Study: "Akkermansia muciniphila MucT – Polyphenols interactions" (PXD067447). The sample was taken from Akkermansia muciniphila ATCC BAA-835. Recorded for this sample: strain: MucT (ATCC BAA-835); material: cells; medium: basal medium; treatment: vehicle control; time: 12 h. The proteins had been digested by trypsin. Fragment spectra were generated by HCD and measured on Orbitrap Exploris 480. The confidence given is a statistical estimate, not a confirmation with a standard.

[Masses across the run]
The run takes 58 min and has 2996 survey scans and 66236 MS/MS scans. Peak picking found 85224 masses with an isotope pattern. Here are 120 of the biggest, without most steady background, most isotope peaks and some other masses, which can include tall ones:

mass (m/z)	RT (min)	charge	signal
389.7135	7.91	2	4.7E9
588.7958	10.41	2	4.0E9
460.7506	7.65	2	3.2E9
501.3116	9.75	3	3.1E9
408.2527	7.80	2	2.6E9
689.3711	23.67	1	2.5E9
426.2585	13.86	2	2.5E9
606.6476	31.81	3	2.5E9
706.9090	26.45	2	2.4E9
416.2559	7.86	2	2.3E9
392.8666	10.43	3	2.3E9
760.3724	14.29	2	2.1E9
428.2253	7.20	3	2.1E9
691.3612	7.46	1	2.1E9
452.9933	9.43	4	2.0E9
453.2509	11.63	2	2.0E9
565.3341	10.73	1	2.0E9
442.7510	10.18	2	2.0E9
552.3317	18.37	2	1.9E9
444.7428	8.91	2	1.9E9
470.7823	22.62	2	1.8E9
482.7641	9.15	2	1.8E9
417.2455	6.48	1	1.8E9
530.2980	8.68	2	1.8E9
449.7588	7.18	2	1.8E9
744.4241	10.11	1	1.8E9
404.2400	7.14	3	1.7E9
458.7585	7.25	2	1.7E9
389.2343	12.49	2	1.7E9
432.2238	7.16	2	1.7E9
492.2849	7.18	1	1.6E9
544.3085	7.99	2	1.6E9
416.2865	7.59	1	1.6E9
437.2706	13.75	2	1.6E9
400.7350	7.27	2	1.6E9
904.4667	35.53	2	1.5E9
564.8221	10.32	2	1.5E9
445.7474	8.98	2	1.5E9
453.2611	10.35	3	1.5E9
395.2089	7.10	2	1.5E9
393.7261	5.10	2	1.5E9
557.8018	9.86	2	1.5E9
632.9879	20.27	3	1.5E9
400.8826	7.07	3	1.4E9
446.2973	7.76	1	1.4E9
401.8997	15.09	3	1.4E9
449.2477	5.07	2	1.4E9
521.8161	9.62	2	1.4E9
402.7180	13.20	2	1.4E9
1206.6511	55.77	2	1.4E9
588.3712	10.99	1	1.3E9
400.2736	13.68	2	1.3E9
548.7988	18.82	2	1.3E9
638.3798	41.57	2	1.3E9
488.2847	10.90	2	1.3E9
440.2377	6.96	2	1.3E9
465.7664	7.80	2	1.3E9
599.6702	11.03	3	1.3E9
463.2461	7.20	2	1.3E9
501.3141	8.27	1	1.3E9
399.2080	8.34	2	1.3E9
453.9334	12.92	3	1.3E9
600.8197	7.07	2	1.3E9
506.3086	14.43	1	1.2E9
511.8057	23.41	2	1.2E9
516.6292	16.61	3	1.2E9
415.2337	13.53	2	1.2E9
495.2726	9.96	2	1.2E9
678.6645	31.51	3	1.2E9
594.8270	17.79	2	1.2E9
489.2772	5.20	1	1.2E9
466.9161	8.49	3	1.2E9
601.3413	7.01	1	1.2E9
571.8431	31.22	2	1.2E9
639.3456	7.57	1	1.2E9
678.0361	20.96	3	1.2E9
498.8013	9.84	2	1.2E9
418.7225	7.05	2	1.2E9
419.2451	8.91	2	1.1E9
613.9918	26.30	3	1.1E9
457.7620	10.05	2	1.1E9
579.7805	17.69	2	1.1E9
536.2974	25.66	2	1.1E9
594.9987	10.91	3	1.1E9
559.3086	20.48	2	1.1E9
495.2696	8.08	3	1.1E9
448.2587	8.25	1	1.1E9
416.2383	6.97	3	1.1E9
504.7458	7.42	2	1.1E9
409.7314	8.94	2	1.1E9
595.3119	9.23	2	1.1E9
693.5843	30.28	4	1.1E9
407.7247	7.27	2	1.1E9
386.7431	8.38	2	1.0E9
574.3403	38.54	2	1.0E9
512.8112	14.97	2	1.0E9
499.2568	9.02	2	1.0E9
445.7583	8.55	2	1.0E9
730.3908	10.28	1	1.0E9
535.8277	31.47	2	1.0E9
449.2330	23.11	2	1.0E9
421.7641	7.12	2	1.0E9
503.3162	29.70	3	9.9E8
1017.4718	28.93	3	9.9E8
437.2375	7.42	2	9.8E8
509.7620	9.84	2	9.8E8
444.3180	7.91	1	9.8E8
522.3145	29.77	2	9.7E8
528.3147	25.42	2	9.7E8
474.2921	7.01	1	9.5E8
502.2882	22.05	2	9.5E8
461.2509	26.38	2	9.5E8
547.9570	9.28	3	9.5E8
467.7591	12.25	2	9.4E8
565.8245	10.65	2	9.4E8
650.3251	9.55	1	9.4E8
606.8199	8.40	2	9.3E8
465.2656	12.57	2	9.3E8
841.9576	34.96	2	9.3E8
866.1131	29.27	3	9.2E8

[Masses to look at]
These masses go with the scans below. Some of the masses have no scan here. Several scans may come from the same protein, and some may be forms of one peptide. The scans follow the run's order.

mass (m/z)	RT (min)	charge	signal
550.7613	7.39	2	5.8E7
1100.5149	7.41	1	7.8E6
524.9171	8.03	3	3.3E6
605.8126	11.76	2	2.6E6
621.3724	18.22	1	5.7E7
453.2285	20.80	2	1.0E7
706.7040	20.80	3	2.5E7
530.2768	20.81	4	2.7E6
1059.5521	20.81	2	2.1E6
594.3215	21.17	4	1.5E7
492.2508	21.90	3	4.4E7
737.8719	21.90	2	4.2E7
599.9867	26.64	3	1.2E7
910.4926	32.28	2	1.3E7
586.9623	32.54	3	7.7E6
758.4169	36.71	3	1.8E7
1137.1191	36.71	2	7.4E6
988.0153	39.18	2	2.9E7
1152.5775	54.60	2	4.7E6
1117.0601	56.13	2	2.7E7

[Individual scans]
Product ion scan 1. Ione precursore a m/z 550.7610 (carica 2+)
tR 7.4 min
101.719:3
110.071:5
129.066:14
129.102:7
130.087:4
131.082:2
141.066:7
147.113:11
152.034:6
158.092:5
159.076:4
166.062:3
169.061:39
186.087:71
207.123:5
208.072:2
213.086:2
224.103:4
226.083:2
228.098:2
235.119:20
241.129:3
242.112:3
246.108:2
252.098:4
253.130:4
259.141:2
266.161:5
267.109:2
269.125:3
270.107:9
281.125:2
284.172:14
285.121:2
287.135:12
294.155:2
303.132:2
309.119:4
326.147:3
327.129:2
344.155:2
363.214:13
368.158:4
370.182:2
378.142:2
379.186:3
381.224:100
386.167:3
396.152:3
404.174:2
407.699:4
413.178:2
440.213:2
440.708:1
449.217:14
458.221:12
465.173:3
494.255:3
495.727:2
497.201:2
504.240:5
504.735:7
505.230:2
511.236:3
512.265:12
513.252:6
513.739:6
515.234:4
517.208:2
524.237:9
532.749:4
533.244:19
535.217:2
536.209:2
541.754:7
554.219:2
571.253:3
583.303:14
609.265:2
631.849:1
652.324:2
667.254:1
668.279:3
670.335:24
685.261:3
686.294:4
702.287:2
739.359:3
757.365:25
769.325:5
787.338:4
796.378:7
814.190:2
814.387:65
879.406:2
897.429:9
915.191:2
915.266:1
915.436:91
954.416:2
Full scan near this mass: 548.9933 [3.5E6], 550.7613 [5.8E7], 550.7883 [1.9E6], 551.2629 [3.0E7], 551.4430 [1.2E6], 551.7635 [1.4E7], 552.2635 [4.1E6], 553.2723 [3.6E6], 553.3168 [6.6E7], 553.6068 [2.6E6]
Fragment ions: 147.113 [y1], 284.172 [y2], 381.224 [y3], 512.265 [y4], 583.303 [y5], 670.335 [y6], 757.365 [y7], 379.186 [y7++], 814.387 [y8], 407.699 [y8++], 915.436 [y9], 458.221 [y9++], 186.087 [b2], 287.135 [b3], 344.155 [b4], 954.416 [b10], 129.102 [y1-H2O], 130.087 [y1-NH3], 266.161 [y2-H2O], 363.214 [y3-H2O], 494.255 [y4-H2O], 652.324 [y6-H2O], 739.359 [y7-H2O], 370.182 [y7-H2O++], 796.378 [y8-H2O], 897.429 [y9-H2O], 449.217 [y9-H2O++], 513.739 [y10-NH3++], 169.061 [b2-NH3], 269.125 [b3-H2O], 270.107 [b3-NH3], 326.147 [b4-H2O], 327.129 [b4-NH3], 413.178 [b5-H2O], 571.253 [b7-H2O], 702.287 [b8-H2O], 158.092 [a2], 259.141 [a3], 541.754 [precursor-H2O++], 131.082 [int(TG-CO)], 141.066 [int(TG-H2O)], 159.076 [int(TG)], 207.123 [int(PH-CO)], 228.098 [int(TGS-H2O)], 235.119 [int(PH)], 246.108 [int(TGS)], 303.132 [int(GSSA)], 110.071 [H immonium]
Peptide: GQTGSSAMPHK - 0.99

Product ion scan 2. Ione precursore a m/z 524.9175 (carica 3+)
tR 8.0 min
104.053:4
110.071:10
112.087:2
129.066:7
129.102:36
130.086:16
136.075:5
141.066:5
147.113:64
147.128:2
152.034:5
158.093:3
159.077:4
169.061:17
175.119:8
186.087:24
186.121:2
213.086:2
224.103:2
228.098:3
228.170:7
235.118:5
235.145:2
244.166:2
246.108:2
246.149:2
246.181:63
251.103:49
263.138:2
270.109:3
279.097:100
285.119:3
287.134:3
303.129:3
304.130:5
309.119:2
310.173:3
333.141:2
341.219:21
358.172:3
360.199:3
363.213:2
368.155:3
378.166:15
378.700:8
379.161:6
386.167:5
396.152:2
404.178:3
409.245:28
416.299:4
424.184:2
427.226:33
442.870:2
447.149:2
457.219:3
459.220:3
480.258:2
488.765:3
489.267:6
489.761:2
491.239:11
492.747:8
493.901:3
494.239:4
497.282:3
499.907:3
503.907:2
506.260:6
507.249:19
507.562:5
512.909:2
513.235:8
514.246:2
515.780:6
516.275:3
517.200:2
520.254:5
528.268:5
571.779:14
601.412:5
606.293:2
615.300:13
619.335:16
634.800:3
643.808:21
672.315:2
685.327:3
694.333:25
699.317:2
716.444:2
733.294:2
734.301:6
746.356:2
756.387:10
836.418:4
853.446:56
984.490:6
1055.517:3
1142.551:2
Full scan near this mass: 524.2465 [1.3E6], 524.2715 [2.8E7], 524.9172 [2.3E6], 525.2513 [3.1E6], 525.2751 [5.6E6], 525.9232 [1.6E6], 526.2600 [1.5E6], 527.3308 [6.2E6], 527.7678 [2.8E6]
Relative to scan 1, this peptide measures about 472.22 Da heavier. Shared peaks include scan 1's b2 and b3. Moved by the same mass: scan 1's y1 to 619.335 (y5 here), y2 to 756.387 (y6 here), y3 to 853.446 (y7 here), y4 to 984.490 (y8 here), y5 to 1055.517 (y9 here).
Fragment ions: 175.119 [y1], 360.199 [y3], 491.239 [y4], 619.335 [y5], 310.173 [y5++], 756.387 [y6], 378.700 [y6++], 853.446 [y7], 427.226 [y7++], 984.490 [y8], 492.747 [y8++], 1055.517 [y9], 528.268 [y9++], 1142.551 [y10], 571.779 [y10++], 615.300 [y11++], 643.808 [y12++], 694.333 [y13++], 186.087 [b2], 287.134 [b3], 836.418 [y7-NH3], 606.293 [y11-H2O++], 634.800 [y12-H2O++], 685.327 [y13-H2O++], 169.061 [b2-NH3], 270.109 [b3-NH3], 158.093 [a2], 228.098 [int(TGS-H2O)], 246.108 [int(TGS)], 303.129 [int(GSSA)], 333.141 [int(TGSS)], 363.213 [int(PHK)], 104.053 [M immonium], 110.071 [H immonium], 112.087 [R-NH3 immonium]
Peptide: GQTGSSAMPHKMNAR - 0.99

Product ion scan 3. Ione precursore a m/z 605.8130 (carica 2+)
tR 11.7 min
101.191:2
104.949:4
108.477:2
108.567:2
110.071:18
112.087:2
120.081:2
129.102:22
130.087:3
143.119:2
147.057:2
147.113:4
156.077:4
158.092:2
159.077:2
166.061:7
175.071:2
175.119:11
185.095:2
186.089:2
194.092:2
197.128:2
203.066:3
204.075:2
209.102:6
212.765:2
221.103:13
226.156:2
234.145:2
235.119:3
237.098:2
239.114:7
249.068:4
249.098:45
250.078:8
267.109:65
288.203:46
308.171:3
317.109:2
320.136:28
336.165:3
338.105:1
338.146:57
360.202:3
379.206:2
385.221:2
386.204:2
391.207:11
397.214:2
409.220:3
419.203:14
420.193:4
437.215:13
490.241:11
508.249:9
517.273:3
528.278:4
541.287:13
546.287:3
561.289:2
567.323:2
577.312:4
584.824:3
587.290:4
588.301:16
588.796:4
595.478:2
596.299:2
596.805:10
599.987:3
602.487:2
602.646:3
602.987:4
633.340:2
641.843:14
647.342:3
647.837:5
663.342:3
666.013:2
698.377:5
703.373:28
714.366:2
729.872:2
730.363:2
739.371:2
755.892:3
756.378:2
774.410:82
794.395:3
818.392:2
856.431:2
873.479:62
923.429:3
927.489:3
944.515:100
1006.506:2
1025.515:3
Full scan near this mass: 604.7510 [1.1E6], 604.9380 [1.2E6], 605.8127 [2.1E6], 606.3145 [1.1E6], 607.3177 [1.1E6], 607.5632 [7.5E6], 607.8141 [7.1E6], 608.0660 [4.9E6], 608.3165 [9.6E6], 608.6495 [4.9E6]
Fragment ions: 175.119 [y1], 288.203 [y2], 517.273 [y4], 703.373 [y6], 774.410 [y7], 873.479 [y8], 944.515 [y9], 541.287 [y10++], 267.109 [b2], 338.146 [b3], 437.215 [b4], 508.249 [b5], 923.429 [b9], 158.092 [y1-NH3], 385.221 [y3-H2O], 386.204 [y3-NH3], 927.489 [y9-NH3], 249.098 [b2-H2O], 320.136 [b3-H2O], 419.203 [b4-H2O], 490.241 [b5-H2O], 239.114 [a2], 409.220 [a4], 596.805 [precursor-H2O++], 209.102 [int(HA)], 308.171 [int(HAV)], 317.109 [int(SND)], 379.206 [int(HAVA)], 110.071 [H immonium], 112.087 [R-NH3 immonium]
Peptide: EHAVAVSNDLR - 0.99

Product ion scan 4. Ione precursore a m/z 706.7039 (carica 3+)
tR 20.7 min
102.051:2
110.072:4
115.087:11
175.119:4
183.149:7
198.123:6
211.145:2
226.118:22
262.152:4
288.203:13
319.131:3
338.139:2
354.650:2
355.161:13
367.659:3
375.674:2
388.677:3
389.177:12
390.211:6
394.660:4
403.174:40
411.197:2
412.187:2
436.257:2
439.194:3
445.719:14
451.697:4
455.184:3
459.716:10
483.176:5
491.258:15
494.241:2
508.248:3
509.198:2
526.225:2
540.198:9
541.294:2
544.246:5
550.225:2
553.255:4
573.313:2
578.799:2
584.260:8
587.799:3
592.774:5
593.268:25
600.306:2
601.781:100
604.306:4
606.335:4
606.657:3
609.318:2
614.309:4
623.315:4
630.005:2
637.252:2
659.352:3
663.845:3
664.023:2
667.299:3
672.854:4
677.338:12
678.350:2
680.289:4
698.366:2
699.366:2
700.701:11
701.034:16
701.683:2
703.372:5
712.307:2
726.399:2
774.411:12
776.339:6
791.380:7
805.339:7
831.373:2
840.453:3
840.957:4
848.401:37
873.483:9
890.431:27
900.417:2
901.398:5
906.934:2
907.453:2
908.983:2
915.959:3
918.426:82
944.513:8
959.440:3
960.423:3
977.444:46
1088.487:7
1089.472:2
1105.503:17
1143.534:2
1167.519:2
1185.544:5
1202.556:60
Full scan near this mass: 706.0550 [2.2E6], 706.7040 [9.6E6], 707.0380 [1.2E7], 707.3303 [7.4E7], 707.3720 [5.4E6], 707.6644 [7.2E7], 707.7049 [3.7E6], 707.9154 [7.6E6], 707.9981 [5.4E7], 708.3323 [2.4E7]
Relative to scan 3, this peptide measures about 907.48 Da heavier. Shared peaks include scan 3's y1, y2, y6, y7, y8, y9 and y10++.
Fragment ions: 175.119 [y1], 288.203 [y2], 604.306 [y5], 703.372 [y6], 774.411 [y7], 873.483 [y8], 944.513 [y9], 541.294 [y10++], 726.399 [y13++], 840.453 [y15++], 908.983 [y16++], 630.005 [y17+++], 439.194 [b4], 667.299 [b6], 587.799 [b10++], 623.315 [b11++], 672.854 [b12++], 915.959 [b17++], 550.225 [b5-H2O], 578.799 [b10-H2O++], 614.309 [b11-H2O++], 663.845 [b12-H2O++], 699.366 [b13-H2O++], 906.934 [b17-H2O++], 907.453 [b17-NH3++], 411.197 [a4], 700.701 [precursor-H2O+++], 701.034 [precursor-NH3+++], 110.072 [H immonium], 840.957 [y15++ iso1]
Peptide: ETAHEVIKEHAVAVSNDLR - 0.99

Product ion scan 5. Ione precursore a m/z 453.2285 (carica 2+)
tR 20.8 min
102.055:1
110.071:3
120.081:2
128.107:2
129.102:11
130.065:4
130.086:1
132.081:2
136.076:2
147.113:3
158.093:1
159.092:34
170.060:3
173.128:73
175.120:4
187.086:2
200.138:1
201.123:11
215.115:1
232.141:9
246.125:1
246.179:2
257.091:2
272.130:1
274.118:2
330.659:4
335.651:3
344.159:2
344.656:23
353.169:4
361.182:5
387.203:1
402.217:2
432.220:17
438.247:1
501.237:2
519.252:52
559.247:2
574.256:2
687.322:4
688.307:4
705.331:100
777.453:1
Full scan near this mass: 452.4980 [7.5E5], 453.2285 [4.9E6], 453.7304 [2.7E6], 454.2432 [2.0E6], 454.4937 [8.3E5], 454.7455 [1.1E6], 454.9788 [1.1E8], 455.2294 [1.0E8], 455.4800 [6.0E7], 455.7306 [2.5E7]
Fragment ions: 175.120 [y1], 232.141 [y2], 361.182 [y3], 432.220 [y4], 519.252 [y5], 705.331 [y6], 353.169 [y6++], 201.123 [b2], 387.203 [b3], 158.093 [y1-NH3], 215.115 [y2-NH3], 344.159 [y3-NH3], 501.237 [y5-H2O], 687.322 [y6-H2O], 688.307 [y6-NH3], 344.656 [y6-NH3++], 173.128 [a2], 246.125 [int(WS-CO)], 274.118 [int(WS)], 102.055 [E immonium], 159.092 [W immonium]
Peptide: SIWSAEGR - 0.99

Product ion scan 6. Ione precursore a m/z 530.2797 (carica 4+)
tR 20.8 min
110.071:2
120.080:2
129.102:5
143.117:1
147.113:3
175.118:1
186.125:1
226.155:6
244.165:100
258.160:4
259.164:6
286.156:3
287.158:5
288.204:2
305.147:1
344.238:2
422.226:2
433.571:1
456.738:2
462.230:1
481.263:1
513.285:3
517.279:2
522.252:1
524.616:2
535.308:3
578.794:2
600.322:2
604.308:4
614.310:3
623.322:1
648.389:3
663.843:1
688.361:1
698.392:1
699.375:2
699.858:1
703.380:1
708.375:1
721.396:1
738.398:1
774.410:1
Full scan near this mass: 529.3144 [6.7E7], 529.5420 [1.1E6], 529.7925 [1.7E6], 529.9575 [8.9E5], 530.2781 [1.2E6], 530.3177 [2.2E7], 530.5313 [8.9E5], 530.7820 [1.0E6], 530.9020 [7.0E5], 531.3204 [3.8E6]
Same neutral mass as scan 4, in a different charge state and at about the same time. Recurring here: that scan's b11++, y1, y2, y5, y6 and y7.
Fragment ions: 175.118 [y1], 288.204 [y2], 517.279 [y4], 604.308 [y5], 703.380 [y6], 774.410 [y7], 623.322 [b11++], 708.375 [b13++], 578.794 [b10-H2O++], 614.310 [b11-H2O++], 663.843 [b12-H2O++], 699.375 [b13-H2O++], 699.858 [b13-NH3++], 110.071 [H immonium]
Peptide: ETAHEVIKEHAVAVSNDLR - 0.90

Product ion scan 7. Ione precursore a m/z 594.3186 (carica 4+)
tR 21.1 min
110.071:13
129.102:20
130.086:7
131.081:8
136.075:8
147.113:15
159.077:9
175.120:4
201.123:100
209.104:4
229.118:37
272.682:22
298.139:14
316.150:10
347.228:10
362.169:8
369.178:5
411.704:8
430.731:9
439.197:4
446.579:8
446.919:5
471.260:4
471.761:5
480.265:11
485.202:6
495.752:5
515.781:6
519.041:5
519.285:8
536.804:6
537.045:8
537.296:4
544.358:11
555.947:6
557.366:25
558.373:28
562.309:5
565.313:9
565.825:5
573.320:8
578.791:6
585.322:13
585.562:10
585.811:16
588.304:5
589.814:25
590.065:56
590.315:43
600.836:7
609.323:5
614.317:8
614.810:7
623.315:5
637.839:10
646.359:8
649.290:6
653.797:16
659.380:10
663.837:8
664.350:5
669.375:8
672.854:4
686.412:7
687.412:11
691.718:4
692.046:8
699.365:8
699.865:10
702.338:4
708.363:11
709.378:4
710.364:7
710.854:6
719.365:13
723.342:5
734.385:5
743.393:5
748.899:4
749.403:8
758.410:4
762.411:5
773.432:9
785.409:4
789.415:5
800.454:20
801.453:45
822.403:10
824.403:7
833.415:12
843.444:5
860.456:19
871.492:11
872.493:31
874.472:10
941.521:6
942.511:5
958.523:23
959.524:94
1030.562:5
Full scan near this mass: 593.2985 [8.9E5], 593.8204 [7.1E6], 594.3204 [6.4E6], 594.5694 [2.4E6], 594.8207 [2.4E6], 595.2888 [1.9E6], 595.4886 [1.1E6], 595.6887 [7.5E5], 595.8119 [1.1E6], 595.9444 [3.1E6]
Against scan 4, this peptide measures about 256.16 Da heavier. The peaks in common include scan 4's b4, b11++ and b12++. Moved by the same mass, divided by the ion's charge: scan 4's y2 to 544.358 (y5 here), y5 to 860.456 (y8 here), y6 to 959.524 (y9 here), y7 to 1030.562 (y10 here), y10++ to 669.375 (y13++ here).
Fragment ions: 147.113 [y1], 544.358 [y5], 272.682 [y5++], 659.380 [y6], 773.432 [y7], 860.456 [y8], 430.731 [y8++], 959.524 [y9], 480.265 [y9++], 1030.562 [y10], 515.781 [y10++], 565.313 [y11++], 600.836 [y12++], 669.375 [y13++], 446.579 [y13+++], 691.718 [y19+++], 439.197 [b4], 623.315 [b11++], 672.854 [b12++], 708.363 [b13++], 743.393 [b21+++], 129.102 [y1-H2O], 130.086 [y1-NH3], 843.444 [y8-NH3], 941.521 [y9-H2O], 942.511 [y9-NH3], 471.260 [y9-H2O++], 471.761 [y9-NH3++], 789.415 [y15-NH3++], 649.290 [b6-H2O], 578.791 [b10-H2O++], 614.317 [b11-H2O++], 614.810 [b11-NH3++], 663.837 [b12-H2O++], 699.365 [b13-H2O++], 699.865 [b13-NH3++], 748.899 [b14-H2O++], 589.814 [precursor-H2O++++], 590.065 [precursor-NH3++++], 110.071 [H immonium], 590.315 [precursor-NH3++++ iso1], 749.403 [b14-H2O++ iso1]
Peptide: ETAHEVIKEHAVAVSNDLRAGK - 0.99
Probably co-isolated: DLSANEPITVK, charge 2, m/z 593.82; its peaks: 229.118 [b2], 316.150 [b3], 347.228 [y3], 557.366 [y5], 800.454 [y7], 871.492 [y8], 958.523 [y9]

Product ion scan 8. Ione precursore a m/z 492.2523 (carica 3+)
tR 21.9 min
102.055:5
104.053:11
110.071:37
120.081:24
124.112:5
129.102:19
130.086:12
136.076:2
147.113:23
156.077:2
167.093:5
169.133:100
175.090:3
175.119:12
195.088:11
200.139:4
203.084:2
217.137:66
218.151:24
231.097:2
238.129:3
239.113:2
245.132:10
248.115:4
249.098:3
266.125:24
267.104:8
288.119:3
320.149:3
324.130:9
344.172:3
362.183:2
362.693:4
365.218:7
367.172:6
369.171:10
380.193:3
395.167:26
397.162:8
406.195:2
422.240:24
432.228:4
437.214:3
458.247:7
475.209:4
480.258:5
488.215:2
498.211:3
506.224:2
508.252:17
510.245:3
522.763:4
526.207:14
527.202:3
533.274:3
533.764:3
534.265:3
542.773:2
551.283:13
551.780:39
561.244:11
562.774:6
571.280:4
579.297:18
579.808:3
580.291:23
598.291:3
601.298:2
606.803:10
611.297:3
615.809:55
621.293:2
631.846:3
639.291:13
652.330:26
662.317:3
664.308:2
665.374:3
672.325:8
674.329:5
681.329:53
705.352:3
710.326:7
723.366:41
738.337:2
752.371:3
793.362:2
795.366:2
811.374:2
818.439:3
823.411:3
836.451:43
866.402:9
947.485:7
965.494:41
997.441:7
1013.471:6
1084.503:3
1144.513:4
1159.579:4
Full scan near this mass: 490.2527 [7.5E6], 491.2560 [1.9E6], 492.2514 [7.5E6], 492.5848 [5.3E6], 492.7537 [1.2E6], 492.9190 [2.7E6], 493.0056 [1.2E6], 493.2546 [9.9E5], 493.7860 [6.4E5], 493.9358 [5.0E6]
Fragment ions: 147.113 [y1], 218.151 [y2], 365.218 [y3], 422.240 [y4], 551.283 [y5], 652.330 [y6], 723.366 [y7], 362.183 [y7++], 836.451 [y8], 965.494 [y9], 551.780 [y10++], 1159.579 [y11], 580.291 [y11++], 615.809 [y12++], 681.329 [y13++], 245.132 [b2], 510.245 [b5], 639.291 [b6], 320.149 [b6++], 752.371 [b7], 823.411 [b8], 129.102 [y1-H2O], 130.086 [y1-NH3], 200.139 [y2-H2O], 533.274 [y5-H2O], 705.352 [y7-H2O], 818.439 [y8-H2O], 947.485 [y9-H2O], 542.773 [y10-H2O++], 571.280 [y11-H2O++], 606.803 [y12-H2O++], 672.325 [y13-H2O++], 217.137 [a2], 611.297 [a6], 167.093 [int(GH-CO)], 175.090 [int(MA-CO)], 195.088 [int(GH)], 203.084 [int(MA)], 231.097 [int(TE)], 266.125 [int(AGH)], 288.119 [int(TEG)], 324.130 [int(GHE)], 380.193 [int(HEL)], 395.167 [int(AGHE)], 397.162 [int(MAGH)], 437.214 [int(GHEL)], 102.055 [E immonium], 104.053 [M immonium], 110.071 [H immonium], 120.081 [F immonium]
Peptide: LMAGHELATEGFAK - 0.99

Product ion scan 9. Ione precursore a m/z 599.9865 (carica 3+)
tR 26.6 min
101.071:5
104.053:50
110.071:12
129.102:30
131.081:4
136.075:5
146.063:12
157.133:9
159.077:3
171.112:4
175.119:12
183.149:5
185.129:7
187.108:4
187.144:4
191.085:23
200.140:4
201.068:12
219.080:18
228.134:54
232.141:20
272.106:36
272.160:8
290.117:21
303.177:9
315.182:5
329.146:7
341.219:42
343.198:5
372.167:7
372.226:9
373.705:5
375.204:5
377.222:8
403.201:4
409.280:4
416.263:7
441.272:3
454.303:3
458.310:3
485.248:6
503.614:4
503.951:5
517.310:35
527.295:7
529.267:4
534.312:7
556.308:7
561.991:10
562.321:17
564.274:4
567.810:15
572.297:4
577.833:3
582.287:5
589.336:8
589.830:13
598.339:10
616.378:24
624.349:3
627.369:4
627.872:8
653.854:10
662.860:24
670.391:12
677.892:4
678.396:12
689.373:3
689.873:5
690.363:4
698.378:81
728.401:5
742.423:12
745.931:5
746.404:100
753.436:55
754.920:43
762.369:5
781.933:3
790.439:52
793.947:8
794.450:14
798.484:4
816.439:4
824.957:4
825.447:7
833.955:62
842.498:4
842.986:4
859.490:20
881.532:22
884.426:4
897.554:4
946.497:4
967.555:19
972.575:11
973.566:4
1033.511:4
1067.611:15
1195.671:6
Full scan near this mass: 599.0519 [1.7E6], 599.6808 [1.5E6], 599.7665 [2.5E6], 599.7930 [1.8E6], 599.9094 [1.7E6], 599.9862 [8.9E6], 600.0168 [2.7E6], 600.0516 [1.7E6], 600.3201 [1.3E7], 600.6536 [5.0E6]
Fragment ions: 175.119 [y1], 232.141 [y2], 303.177 [y3], 416.263 [y4], 517.310 [y5], 616.378 [y6], 753.436 [y7], 377.222 [y7++], 881.532 [y8], 441.272 [y8++], 1067.611 [y9], 534.312 [y9++], 1195.671 [y10], 598.339 [y10++], 662.860 [y11++], 698.378 [y12++], 754.920 [y13++], 503.614 [y13+++], 790.439 [y14++], 527.295 [y14+++], 833.955 [y15++], 556.308 [y15+++], 219.080 [b2], 290.117 [b3], 403.201 [b4], 589.336 [y10-H2O++], 589.830 [y10-NH3++], 653.854 [y11-H2O++], 689.373 [y12-H2O++], 746.404 [y13-NH3++], 781.933 [y14-NH3++], 824.957 [y15-H2O++], 825.447 [y15-NH3++], 201.068 [b2-H2O], 272.106 [b3-H2O], 191.085 [a2], 375.204 [a4], 131.081 [int(SA-CO)], 157.133 [int(AL-CO)], 159.077 [int(SA)], 185.129 [int(AL)], 272.160 [int(SAL)], 315.182 [int(WK)], 329.146 [int(AEQ)], 343.198 [int(SALA)], 101.071 [Q immonium], 104.053 [M immonium], 110.071 [H immonium], 503.951 [y13+++ iso1], 689.873 [y12-H2O++ iso1]
Peptide: MSALAEQWKHVTIAGR - 0.99
Probably co-isolated: IPPTTGAYVVKPDGIIR, charge 3, m/z 599.68; its peaks: 458.310 [y4], 670.391 [y6], 798.484 [y7], 897.554 [y8]

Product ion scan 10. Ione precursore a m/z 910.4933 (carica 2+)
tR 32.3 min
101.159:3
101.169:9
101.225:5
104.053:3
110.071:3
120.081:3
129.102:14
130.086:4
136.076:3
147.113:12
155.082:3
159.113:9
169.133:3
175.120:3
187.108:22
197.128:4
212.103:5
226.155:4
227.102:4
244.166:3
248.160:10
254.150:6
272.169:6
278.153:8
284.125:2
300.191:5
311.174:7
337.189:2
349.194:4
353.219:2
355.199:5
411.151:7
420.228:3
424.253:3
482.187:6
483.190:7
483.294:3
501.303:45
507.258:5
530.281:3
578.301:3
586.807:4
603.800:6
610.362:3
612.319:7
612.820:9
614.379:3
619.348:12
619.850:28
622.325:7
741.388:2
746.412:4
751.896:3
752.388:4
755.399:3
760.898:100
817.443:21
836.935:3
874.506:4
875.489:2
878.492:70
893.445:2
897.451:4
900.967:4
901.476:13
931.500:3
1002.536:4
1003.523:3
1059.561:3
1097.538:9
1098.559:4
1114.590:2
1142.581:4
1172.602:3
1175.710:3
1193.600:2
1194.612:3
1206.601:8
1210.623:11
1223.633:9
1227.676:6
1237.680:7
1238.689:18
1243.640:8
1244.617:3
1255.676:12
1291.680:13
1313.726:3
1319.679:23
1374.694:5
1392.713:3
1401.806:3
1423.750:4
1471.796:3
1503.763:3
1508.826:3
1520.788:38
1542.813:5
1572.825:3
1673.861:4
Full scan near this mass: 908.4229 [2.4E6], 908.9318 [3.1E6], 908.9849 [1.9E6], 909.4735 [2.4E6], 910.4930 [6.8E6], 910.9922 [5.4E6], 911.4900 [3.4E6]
Fragment ions: 147.113 [y1], 278.153 [y2], 349.194 [y3], 420.228 [y4], 507.258 [y5], 578.301 [y6], 897.451 [y8], 1097.538 [y10], 1210.623 [y11], 1423.750 [y13], 1520.788 [y14], 760.898 [y14++], 817.443 [y15++], 187.108 [b2], 300.191 [b3], 610.362 [b6], 1313.726 [b12], 1471.796 [b14], 1542.813 [b15], 1673.861 [b16], 129.102 [y1-H2O], 130.086 [y1-NH3], 1193.600 [y11-NH3], 1291.680 [y12-H2O], 1503.763 [y14-NH3], 751.896 [y14-H2O++], 752.388 [y14-NH3++], 159.113 [a2], 901.476 [precursor-H2O++], 311.174 [int(PNV)], 424.253 [int(VIPN)], 104.053 [M immonium], 136.076 [Y immonium], 1194.612 [y11-NH3 iso1]
Peptide: SVIPNVLAERYASAAMK - 0.99

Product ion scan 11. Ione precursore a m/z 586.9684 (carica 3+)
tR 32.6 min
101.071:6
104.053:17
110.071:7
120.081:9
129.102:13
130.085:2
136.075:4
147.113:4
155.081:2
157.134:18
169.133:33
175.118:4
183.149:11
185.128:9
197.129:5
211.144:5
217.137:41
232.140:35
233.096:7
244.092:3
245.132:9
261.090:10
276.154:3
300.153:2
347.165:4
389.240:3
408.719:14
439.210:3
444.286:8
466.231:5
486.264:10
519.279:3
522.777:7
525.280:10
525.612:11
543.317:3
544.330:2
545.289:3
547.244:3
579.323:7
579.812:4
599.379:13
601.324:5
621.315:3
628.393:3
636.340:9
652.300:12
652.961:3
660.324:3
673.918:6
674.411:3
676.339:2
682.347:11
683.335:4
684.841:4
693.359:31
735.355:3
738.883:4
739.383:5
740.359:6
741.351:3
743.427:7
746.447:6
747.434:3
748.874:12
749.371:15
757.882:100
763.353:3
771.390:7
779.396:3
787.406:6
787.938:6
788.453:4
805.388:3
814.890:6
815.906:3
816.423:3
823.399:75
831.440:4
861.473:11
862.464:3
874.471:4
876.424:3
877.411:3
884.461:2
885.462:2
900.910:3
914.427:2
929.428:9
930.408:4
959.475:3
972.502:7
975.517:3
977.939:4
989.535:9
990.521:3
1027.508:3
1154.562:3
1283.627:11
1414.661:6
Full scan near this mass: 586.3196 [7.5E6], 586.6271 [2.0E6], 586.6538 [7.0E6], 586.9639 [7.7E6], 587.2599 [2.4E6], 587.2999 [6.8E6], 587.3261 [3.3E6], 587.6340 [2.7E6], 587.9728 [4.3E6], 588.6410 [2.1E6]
Fragment ions: 175.118 [y1], 232.140 [y2], 347.165 [y3], 547.244 [y5], 660.324 [y6], 816.423 [y7], 408.719 [y7++], 466.231 [y8++], 522.777 [y9++], 579.323 [y10++], 636.340 [y11++], 693.359 [y12++], 757.882 [y13++], 823.399 [y14++], 245.132 [b2], 914.427 [y8-NH3], 1027.508 [y9-NH3], 684.841 [y12-NH3++], 748.874 [y13-H2O++], 749.371 [y13-NH3++], 814.890 [y14-NH3++], 217.137 [a2], 157.134 [int(LA-CO)], 185.128 [int(LA)], 233.096 [int(ME-CO)], 244.092 [int(EN)], 261.090 [int(ME)], 104.053 [M immonium]
Peptide: IMENNLLDRLAEDGR - 0.99
Probably co-isolated: SEKVTPEIMDALPSLK, charge 3, m/z 586.65; its peaks: 147.113 [y1], 545.289 [b5], 743.427 [y7], 771.390 [b7], 874.471 [y8]

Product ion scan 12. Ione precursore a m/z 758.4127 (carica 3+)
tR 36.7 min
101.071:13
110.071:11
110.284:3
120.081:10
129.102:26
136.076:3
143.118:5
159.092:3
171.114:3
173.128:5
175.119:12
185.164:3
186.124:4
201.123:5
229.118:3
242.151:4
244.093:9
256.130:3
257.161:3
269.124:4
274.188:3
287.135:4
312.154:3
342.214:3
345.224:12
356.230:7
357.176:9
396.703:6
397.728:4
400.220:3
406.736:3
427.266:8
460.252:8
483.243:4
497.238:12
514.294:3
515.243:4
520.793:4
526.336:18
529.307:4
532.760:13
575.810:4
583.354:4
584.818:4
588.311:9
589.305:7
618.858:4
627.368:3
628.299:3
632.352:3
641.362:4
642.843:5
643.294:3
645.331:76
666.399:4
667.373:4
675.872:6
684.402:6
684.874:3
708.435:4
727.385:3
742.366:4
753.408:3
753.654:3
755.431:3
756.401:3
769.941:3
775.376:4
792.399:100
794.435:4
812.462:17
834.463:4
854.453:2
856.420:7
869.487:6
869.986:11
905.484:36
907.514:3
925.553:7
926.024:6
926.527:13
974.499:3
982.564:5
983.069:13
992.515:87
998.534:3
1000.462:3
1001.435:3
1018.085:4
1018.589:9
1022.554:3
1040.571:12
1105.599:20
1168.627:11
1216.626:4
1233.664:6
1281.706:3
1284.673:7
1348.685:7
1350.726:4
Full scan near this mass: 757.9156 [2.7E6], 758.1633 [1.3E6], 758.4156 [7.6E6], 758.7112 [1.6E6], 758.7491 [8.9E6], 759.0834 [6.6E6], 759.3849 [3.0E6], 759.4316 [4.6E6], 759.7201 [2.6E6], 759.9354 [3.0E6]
Fragment ions: 175.119 [y1], 274.188 [y2], 345.224 [y3], 460.252 [y4], 588.311 [y5], 645.331 [y6], 792.399 [y7], 396.703 [y7++], 905.484 [y8], 992.515 [y9], 1105.599 [y10], 1233.664 [y11], 1348.685 [y12], 171.114 [b2], 356.230 [b4], 427.266 [b5], 526.336 [b6], 583.354 [b7], 684.402 [b8], 812.462 [b9], 406.736 [b9++], 925.553 [b10], 1040.571 [b11], 520.793 [b11++], 1168.627 [b12], 584.818 [b12++], 1281.706 [b13], 641.362 [b13++], 684.874 [b14++], 257.161 [y2-NH3], 628.299 [y6-NH3], 775.376 [y7-NH3], 974.499 [y9-H2O], 1216.626 [y11-NH3], 666.399 [b8-H2O], 667.373 [b8-NH3], 397.728 [b9-H2O++], 1022.554 [b11-H2O], 575.810 [b12-H2O++], 632.352 [b13-H2O++], 1350.726 [b14-H2O], 675.872 [b14-H2O++], 834.463 [b17-H2O++], 143.118 [a2], 173.128 [int(LS-CO)], 186.124 [int(KG)], 201.123 [int(LS)], 229.118 [int(LD)], 242.151 [int(QL)], 244.093 [int(DQ)], 269.124 [int(GTQ-H2O)], 287.135 [int(GTQ)], 357.176 [int(QLD)], 400.220 [int(GTQL)], 101.071 [Q immonium], 120.081 [F immonium]
Peptide: GLKGAVGTQLDQLSLFGQDAVR - 0.99

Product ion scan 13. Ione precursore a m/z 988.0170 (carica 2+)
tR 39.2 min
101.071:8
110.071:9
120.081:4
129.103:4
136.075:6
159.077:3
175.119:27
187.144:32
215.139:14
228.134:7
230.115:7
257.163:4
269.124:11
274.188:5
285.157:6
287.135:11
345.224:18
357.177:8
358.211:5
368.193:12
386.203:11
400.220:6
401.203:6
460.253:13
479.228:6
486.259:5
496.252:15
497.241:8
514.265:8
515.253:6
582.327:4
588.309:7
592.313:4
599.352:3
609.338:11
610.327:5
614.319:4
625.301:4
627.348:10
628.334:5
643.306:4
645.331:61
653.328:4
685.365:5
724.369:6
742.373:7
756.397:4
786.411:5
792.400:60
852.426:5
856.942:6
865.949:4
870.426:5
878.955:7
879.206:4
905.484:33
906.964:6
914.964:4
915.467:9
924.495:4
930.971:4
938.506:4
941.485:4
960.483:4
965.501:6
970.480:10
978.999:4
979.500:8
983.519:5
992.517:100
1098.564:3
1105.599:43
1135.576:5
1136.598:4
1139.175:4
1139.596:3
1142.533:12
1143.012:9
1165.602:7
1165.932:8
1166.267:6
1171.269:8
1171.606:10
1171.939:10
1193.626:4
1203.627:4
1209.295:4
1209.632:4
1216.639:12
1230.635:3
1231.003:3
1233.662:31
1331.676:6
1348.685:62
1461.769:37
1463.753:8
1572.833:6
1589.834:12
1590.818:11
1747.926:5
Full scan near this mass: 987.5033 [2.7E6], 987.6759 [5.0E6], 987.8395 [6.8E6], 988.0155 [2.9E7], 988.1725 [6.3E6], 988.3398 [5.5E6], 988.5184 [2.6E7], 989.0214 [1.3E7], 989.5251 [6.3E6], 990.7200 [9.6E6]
Relative to scan 12, this peptide measures about 298.20 Da lighter. Recurring here: that scan's y5, y6, y7, y8, y9, y10, y11 and y12. Shifted by that mass: that scan's b6 to 228.134 (b3 here), b7 to 285.157 (b4 here), b8 to 386.203 (b5 here), b9 to 514.265 (b6 here), b10 to 627.348 (b7 here).
Fragment ions: 175.119 [y1], 274.188 [y2], 345.224 [y3], 460.253 [y4], 588.309 [y5], 645.331 [y6], 792.400 [y7], 905.484 [y8], 992.517 [y9], 1105.599 [y10], 1233.662 [y11], 1348.685 [y12], 1461.769 [y13], 1589.834 [y14], 228.134 [b3], 285.157 [b4], 386.203 [b5], 514.265 [b6], 627.348 [b7], 742.373 [b8], 870.426 [b9], 983.519 [b10], 257.163 [y2-NH3], 1216.639 [y11-NH3], 786.411 [y14-H2O++], 865.949 [y16-NH3++], 915.467 [y17-NH3++], 368.193 [b5-H2O], 496.252 [b6-H2O], 497.241 [b6-NH3], 609.338 [b7-H2O], 610.327 [b7-NH3], 724.369 [b8-H2O], 852.426 [b9-H2O], 965.501 [b10-H2O], 101.071 [a2], 358.211 [a5], 599.352 [a7], 978.999 [precursor-H2O++], 979.500 [precursor-NH3++], 159.077 [int(GT)], 230.115 [int(TQ)], 269.124 [int(GTQ-H2O)], 287.135 [int(GTQ)], 357.177 [int(QLD)], 400.220 [int(GTQL)], 120.081 [F immonium]
Peptide: GAVGTQLDQLSLFGQDAVR - 0.99

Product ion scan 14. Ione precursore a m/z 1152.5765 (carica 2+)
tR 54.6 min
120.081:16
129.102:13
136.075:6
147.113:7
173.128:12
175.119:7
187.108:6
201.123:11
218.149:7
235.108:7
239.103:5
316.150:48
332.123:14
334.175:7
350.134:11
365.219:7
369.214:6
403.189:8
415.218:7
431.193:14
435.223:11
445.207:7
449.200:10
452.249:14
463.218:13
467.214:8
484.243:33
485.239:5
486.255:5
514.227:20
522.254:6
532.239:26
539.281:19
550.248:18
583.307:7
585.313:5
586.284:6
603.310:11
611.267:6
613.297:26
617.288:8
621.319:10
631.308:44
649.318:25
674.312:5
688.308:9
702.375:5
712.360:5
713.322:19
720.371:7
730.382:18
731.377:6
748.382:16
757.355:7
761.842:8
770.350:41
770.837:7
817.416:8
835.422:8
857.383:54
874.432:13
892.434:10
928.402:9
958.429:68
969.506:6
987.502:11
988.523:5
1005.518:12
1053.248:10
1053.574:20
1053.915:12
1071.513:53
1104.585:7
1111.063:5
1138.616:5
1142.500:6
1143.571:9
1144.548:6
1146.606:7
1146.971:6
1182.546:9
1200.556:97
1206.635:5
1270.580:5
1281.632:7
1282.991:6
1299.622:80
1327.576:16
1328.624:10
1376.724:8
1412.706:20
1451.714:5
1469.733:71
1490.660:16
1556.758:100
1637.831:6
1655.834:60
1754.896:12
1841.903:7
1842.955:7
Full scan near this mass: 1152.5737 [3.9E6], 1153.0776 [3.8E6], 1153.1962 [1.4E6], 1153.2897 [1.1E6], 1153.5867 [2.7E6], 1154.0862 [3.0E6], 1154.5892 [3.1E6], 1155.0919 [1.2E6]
Fragment ions: 147.113 [y1], 218.149 [y2], 365.219 [y3], 452.249 [y4], 539.281 [y5], 713.322 [y6], 770.350 [y7], 857.383 [y8], 958.429 [y9], 1071.513 [y10], 1200.556 [y11], 1299.622 [y12], 1412.706 [y13], 1469.733 [y14], 1556.758 [y15], 1655.834 [y16], 1754.896 [y17], 201.123 [b2], 316.150 [b3], 463.218 [b4], 550.248 [b5], 649.318 [b6], 748.382 [b7], 835.422 [b8], 892.434 [b9], 1005.518 [b10], 1104.585 [b11], 129.102 [y1-H2O], 435.223 [y4-NH3], 522.254 [y5-NH3], 1182.546 [y11-H2O], 1451.714 [y14-H2O], 1637.831 [y16-H2O], 445.207 [b4-H2O], 532.239 [b5-H2O], 631.308 [b6-H2O], 730.382 [b7-H2O], 817.416 [b8-H2O], 874.432 [b9-H2O], 987.502 [b10-H2O], 173.128 [a2], 621.319 [a6], 1143.571 [precursor-H2O++], 187.108 [int(SV)], 235.108 [int(FS)], 332.123 [int(DFS-H2O)], 334.175 [int(FSV)], 350.134 [int(DFS)], 449.200 [int(DFSV)], 120.081 [F immonium]
Peptide: SLDFSVVSGLVELTSGC(pam)SSFAK - 0.90

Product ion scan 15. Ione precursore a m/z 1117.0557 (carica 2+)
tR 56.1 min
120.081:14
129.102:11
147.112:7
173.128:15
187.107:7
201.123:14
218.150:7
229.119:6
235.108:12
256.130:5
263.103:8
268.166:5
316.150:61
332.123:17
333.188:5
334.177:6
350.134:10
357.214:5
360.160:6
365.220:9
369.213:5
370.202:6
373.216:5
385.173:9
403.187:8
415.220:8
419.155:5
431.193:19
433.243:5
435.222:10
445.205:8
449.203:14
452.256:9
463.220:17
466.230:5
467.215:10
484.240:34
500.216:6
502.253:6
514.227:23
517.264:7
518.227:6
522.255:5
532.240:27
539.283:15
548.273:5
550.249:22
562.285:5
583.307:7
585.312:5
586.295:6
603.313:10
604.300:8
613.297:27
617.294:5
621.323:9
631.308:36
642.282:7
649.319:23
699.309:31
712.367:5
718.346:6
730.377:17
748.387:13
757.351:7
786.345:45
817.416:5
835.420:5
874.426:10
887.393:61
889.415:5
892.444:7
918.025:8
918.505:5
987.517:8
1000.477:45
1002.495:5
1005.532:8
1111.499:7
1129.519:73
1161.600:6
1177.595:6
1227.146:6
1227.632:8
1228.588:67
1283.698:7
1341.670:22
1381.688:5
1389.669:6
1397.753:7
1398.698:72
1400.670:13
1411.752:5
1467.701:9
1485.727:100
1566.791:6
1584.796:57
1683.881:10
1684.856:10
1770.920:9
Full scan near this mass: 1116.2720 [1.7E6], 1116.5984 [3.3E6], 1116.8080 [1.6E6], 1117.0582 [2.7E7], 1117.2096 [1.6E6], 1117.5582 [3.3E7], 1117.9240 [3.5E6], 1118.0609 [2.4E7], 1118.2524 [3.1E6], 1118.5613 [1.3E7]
Relative to scan 14, the neutral mass is about 71.04 Da lighter. The peaks in common include that scan's b7, b8, b9, b10, y1, y2, y3 and y5. Shifted by that mass: that scan's y7 to 699.309, y8 to 786.345, y9 to 887.393, y10 to 1000.477, y11 to 1129.519.
Fragment ions: 147.112 [y1], 218.150 [y2], 365.220 [y3], 539.283 [y5], 699.309 [y7], 786.345 [y8], 887.393 [y9], 1000.477 [y10], 1129.519 [y11], 1228.588 [y12], 1341.670 [y13], 1398.698 [y14], 1485.727 [y15], 1584.796 [y16], 201.123 [b2], 316.150 [b3], 463.220 [b4], 550.249 [b5], 649.319 [b6], 748.387 [b7], 835.420 [b8], 892.444 [b9], 1005.532 [b10], 129.102 [y1-H2O], 435.222 [y4-NH3], 522.255 [y5-NH3], 1111.499 [y11-H2O], 1566.791 [y16-H2O], 445.205 [b4-H2O], 532.240 [b5-H2O], 631.308 [b6-H2O], 730.377 [b7-H2O], 817.416 [b8-H2O], 874.426 [b9-H2O], 987.517 [b10-H2O], 173.128 [a2], 621.323 [a6], 187.107 [int(SV)], 229.119 [int(LD)], 235.108 [int(FS)], 263.103 [int(DF)], 332.123 [int(DFS-H2O)], 334.177 [int(FSV)], 350.134 [int(DFS)], 357.214 [int(VSGL)], 433.243 [int(FSVV)], 449.203 [int(DFSV)], 120.081 [F immonium]
Peptide: SLDFSVVSGLVELTSGCSSFAK - 0.99

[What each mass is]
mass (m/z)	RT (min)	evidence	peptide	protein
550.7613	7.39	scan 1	GQTGSSAMPHK	Adenylosuccinate lyase (B2UNN8)
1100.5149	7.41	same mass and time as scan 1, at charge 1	GQTGSSAMPHK	Adenylosuccinate lyase (B2UNN8)
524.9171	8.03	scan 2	GQTGSSAMPHKMNAR	Adenylosuccinate lyase (B2UNN8)
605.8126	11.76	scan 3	EHAVAVSNDLR	Adenylosuccinate lyase (B2UNN8)
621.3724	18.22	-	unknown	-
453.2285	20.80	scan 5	SIWSAEGR	Adenylosuccinate lyase (B2UNN8)
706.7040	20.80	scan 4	ETAHEVIKEHAVAVSNDLR	Adenylosuccinate lyase (B2UNN8)
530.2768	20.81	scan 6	ETAHEVIKEHAVAVSNDLR	Adenylosuccinate lyase (B2UNN8)
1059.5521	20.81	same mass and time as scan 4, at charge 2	ETAHEVIKEHAVAVSNDLR	Adenylosuccinate lyase (B2UNN8)
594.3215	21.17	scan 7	ETAHEVIKEHAVAVSNDLRAGK	Adenylosuccinate lyase (B2UNN8)
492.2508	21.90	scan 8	LMAGHELATEGFAK	Adenylosuccinate lyase (B2UNN8)
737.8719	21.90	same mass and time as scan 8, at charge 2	LMAGHELATEGFAK	Adenylosuccinate lyase (B2UNN8)
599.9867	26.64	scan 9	MSALAEQWKHVTIAGR	Adenylosuccinate lyase (B2UNN8)
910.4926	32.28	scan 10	SVIPNVLAERYASAAMK	Adenylosuccinate lyase (B2UNN8)
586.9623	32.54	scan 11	IMENNLLDRLAEDGR	Adenylosuccinate lyase (B2UNN8)
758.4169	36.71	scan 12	GLKGAVGTQLDQLSLFGQDAVR	Adenylosuccinate lyase (B2UNN8)
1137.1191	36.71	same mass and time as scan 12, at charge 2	GLKGAVGTQLDQLSLFGQDAVR	Adenylosuccinate lyase (B2UNN8)
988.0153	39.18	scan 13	GAVGTQLDQLSLFGQDAVR	Adenylosuccinate lyase (B2UNN8)
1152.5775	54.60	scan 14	SLDFSVVSGLVELTSGC(pam)SSFAK	Adenylosuccinate lyase (B2UNN8)
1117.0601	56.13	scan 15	SLDFSVVSGLVELTSGCSSFAK	Adenylosuccinate lyase (B2UNN8)

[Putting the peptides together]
- Scans 1, 2, 3, 4, 5, 6, 7, 8, 9, 10, 11, 12, 13, 14 and 15: 13 peptides of Adenylosuccinate lyase (Amuc_1941, B2UNN8). These scans cover residues 2-26, 131-146, 186-207, 235-256, 260-288 and 386-422 of its 474 residues.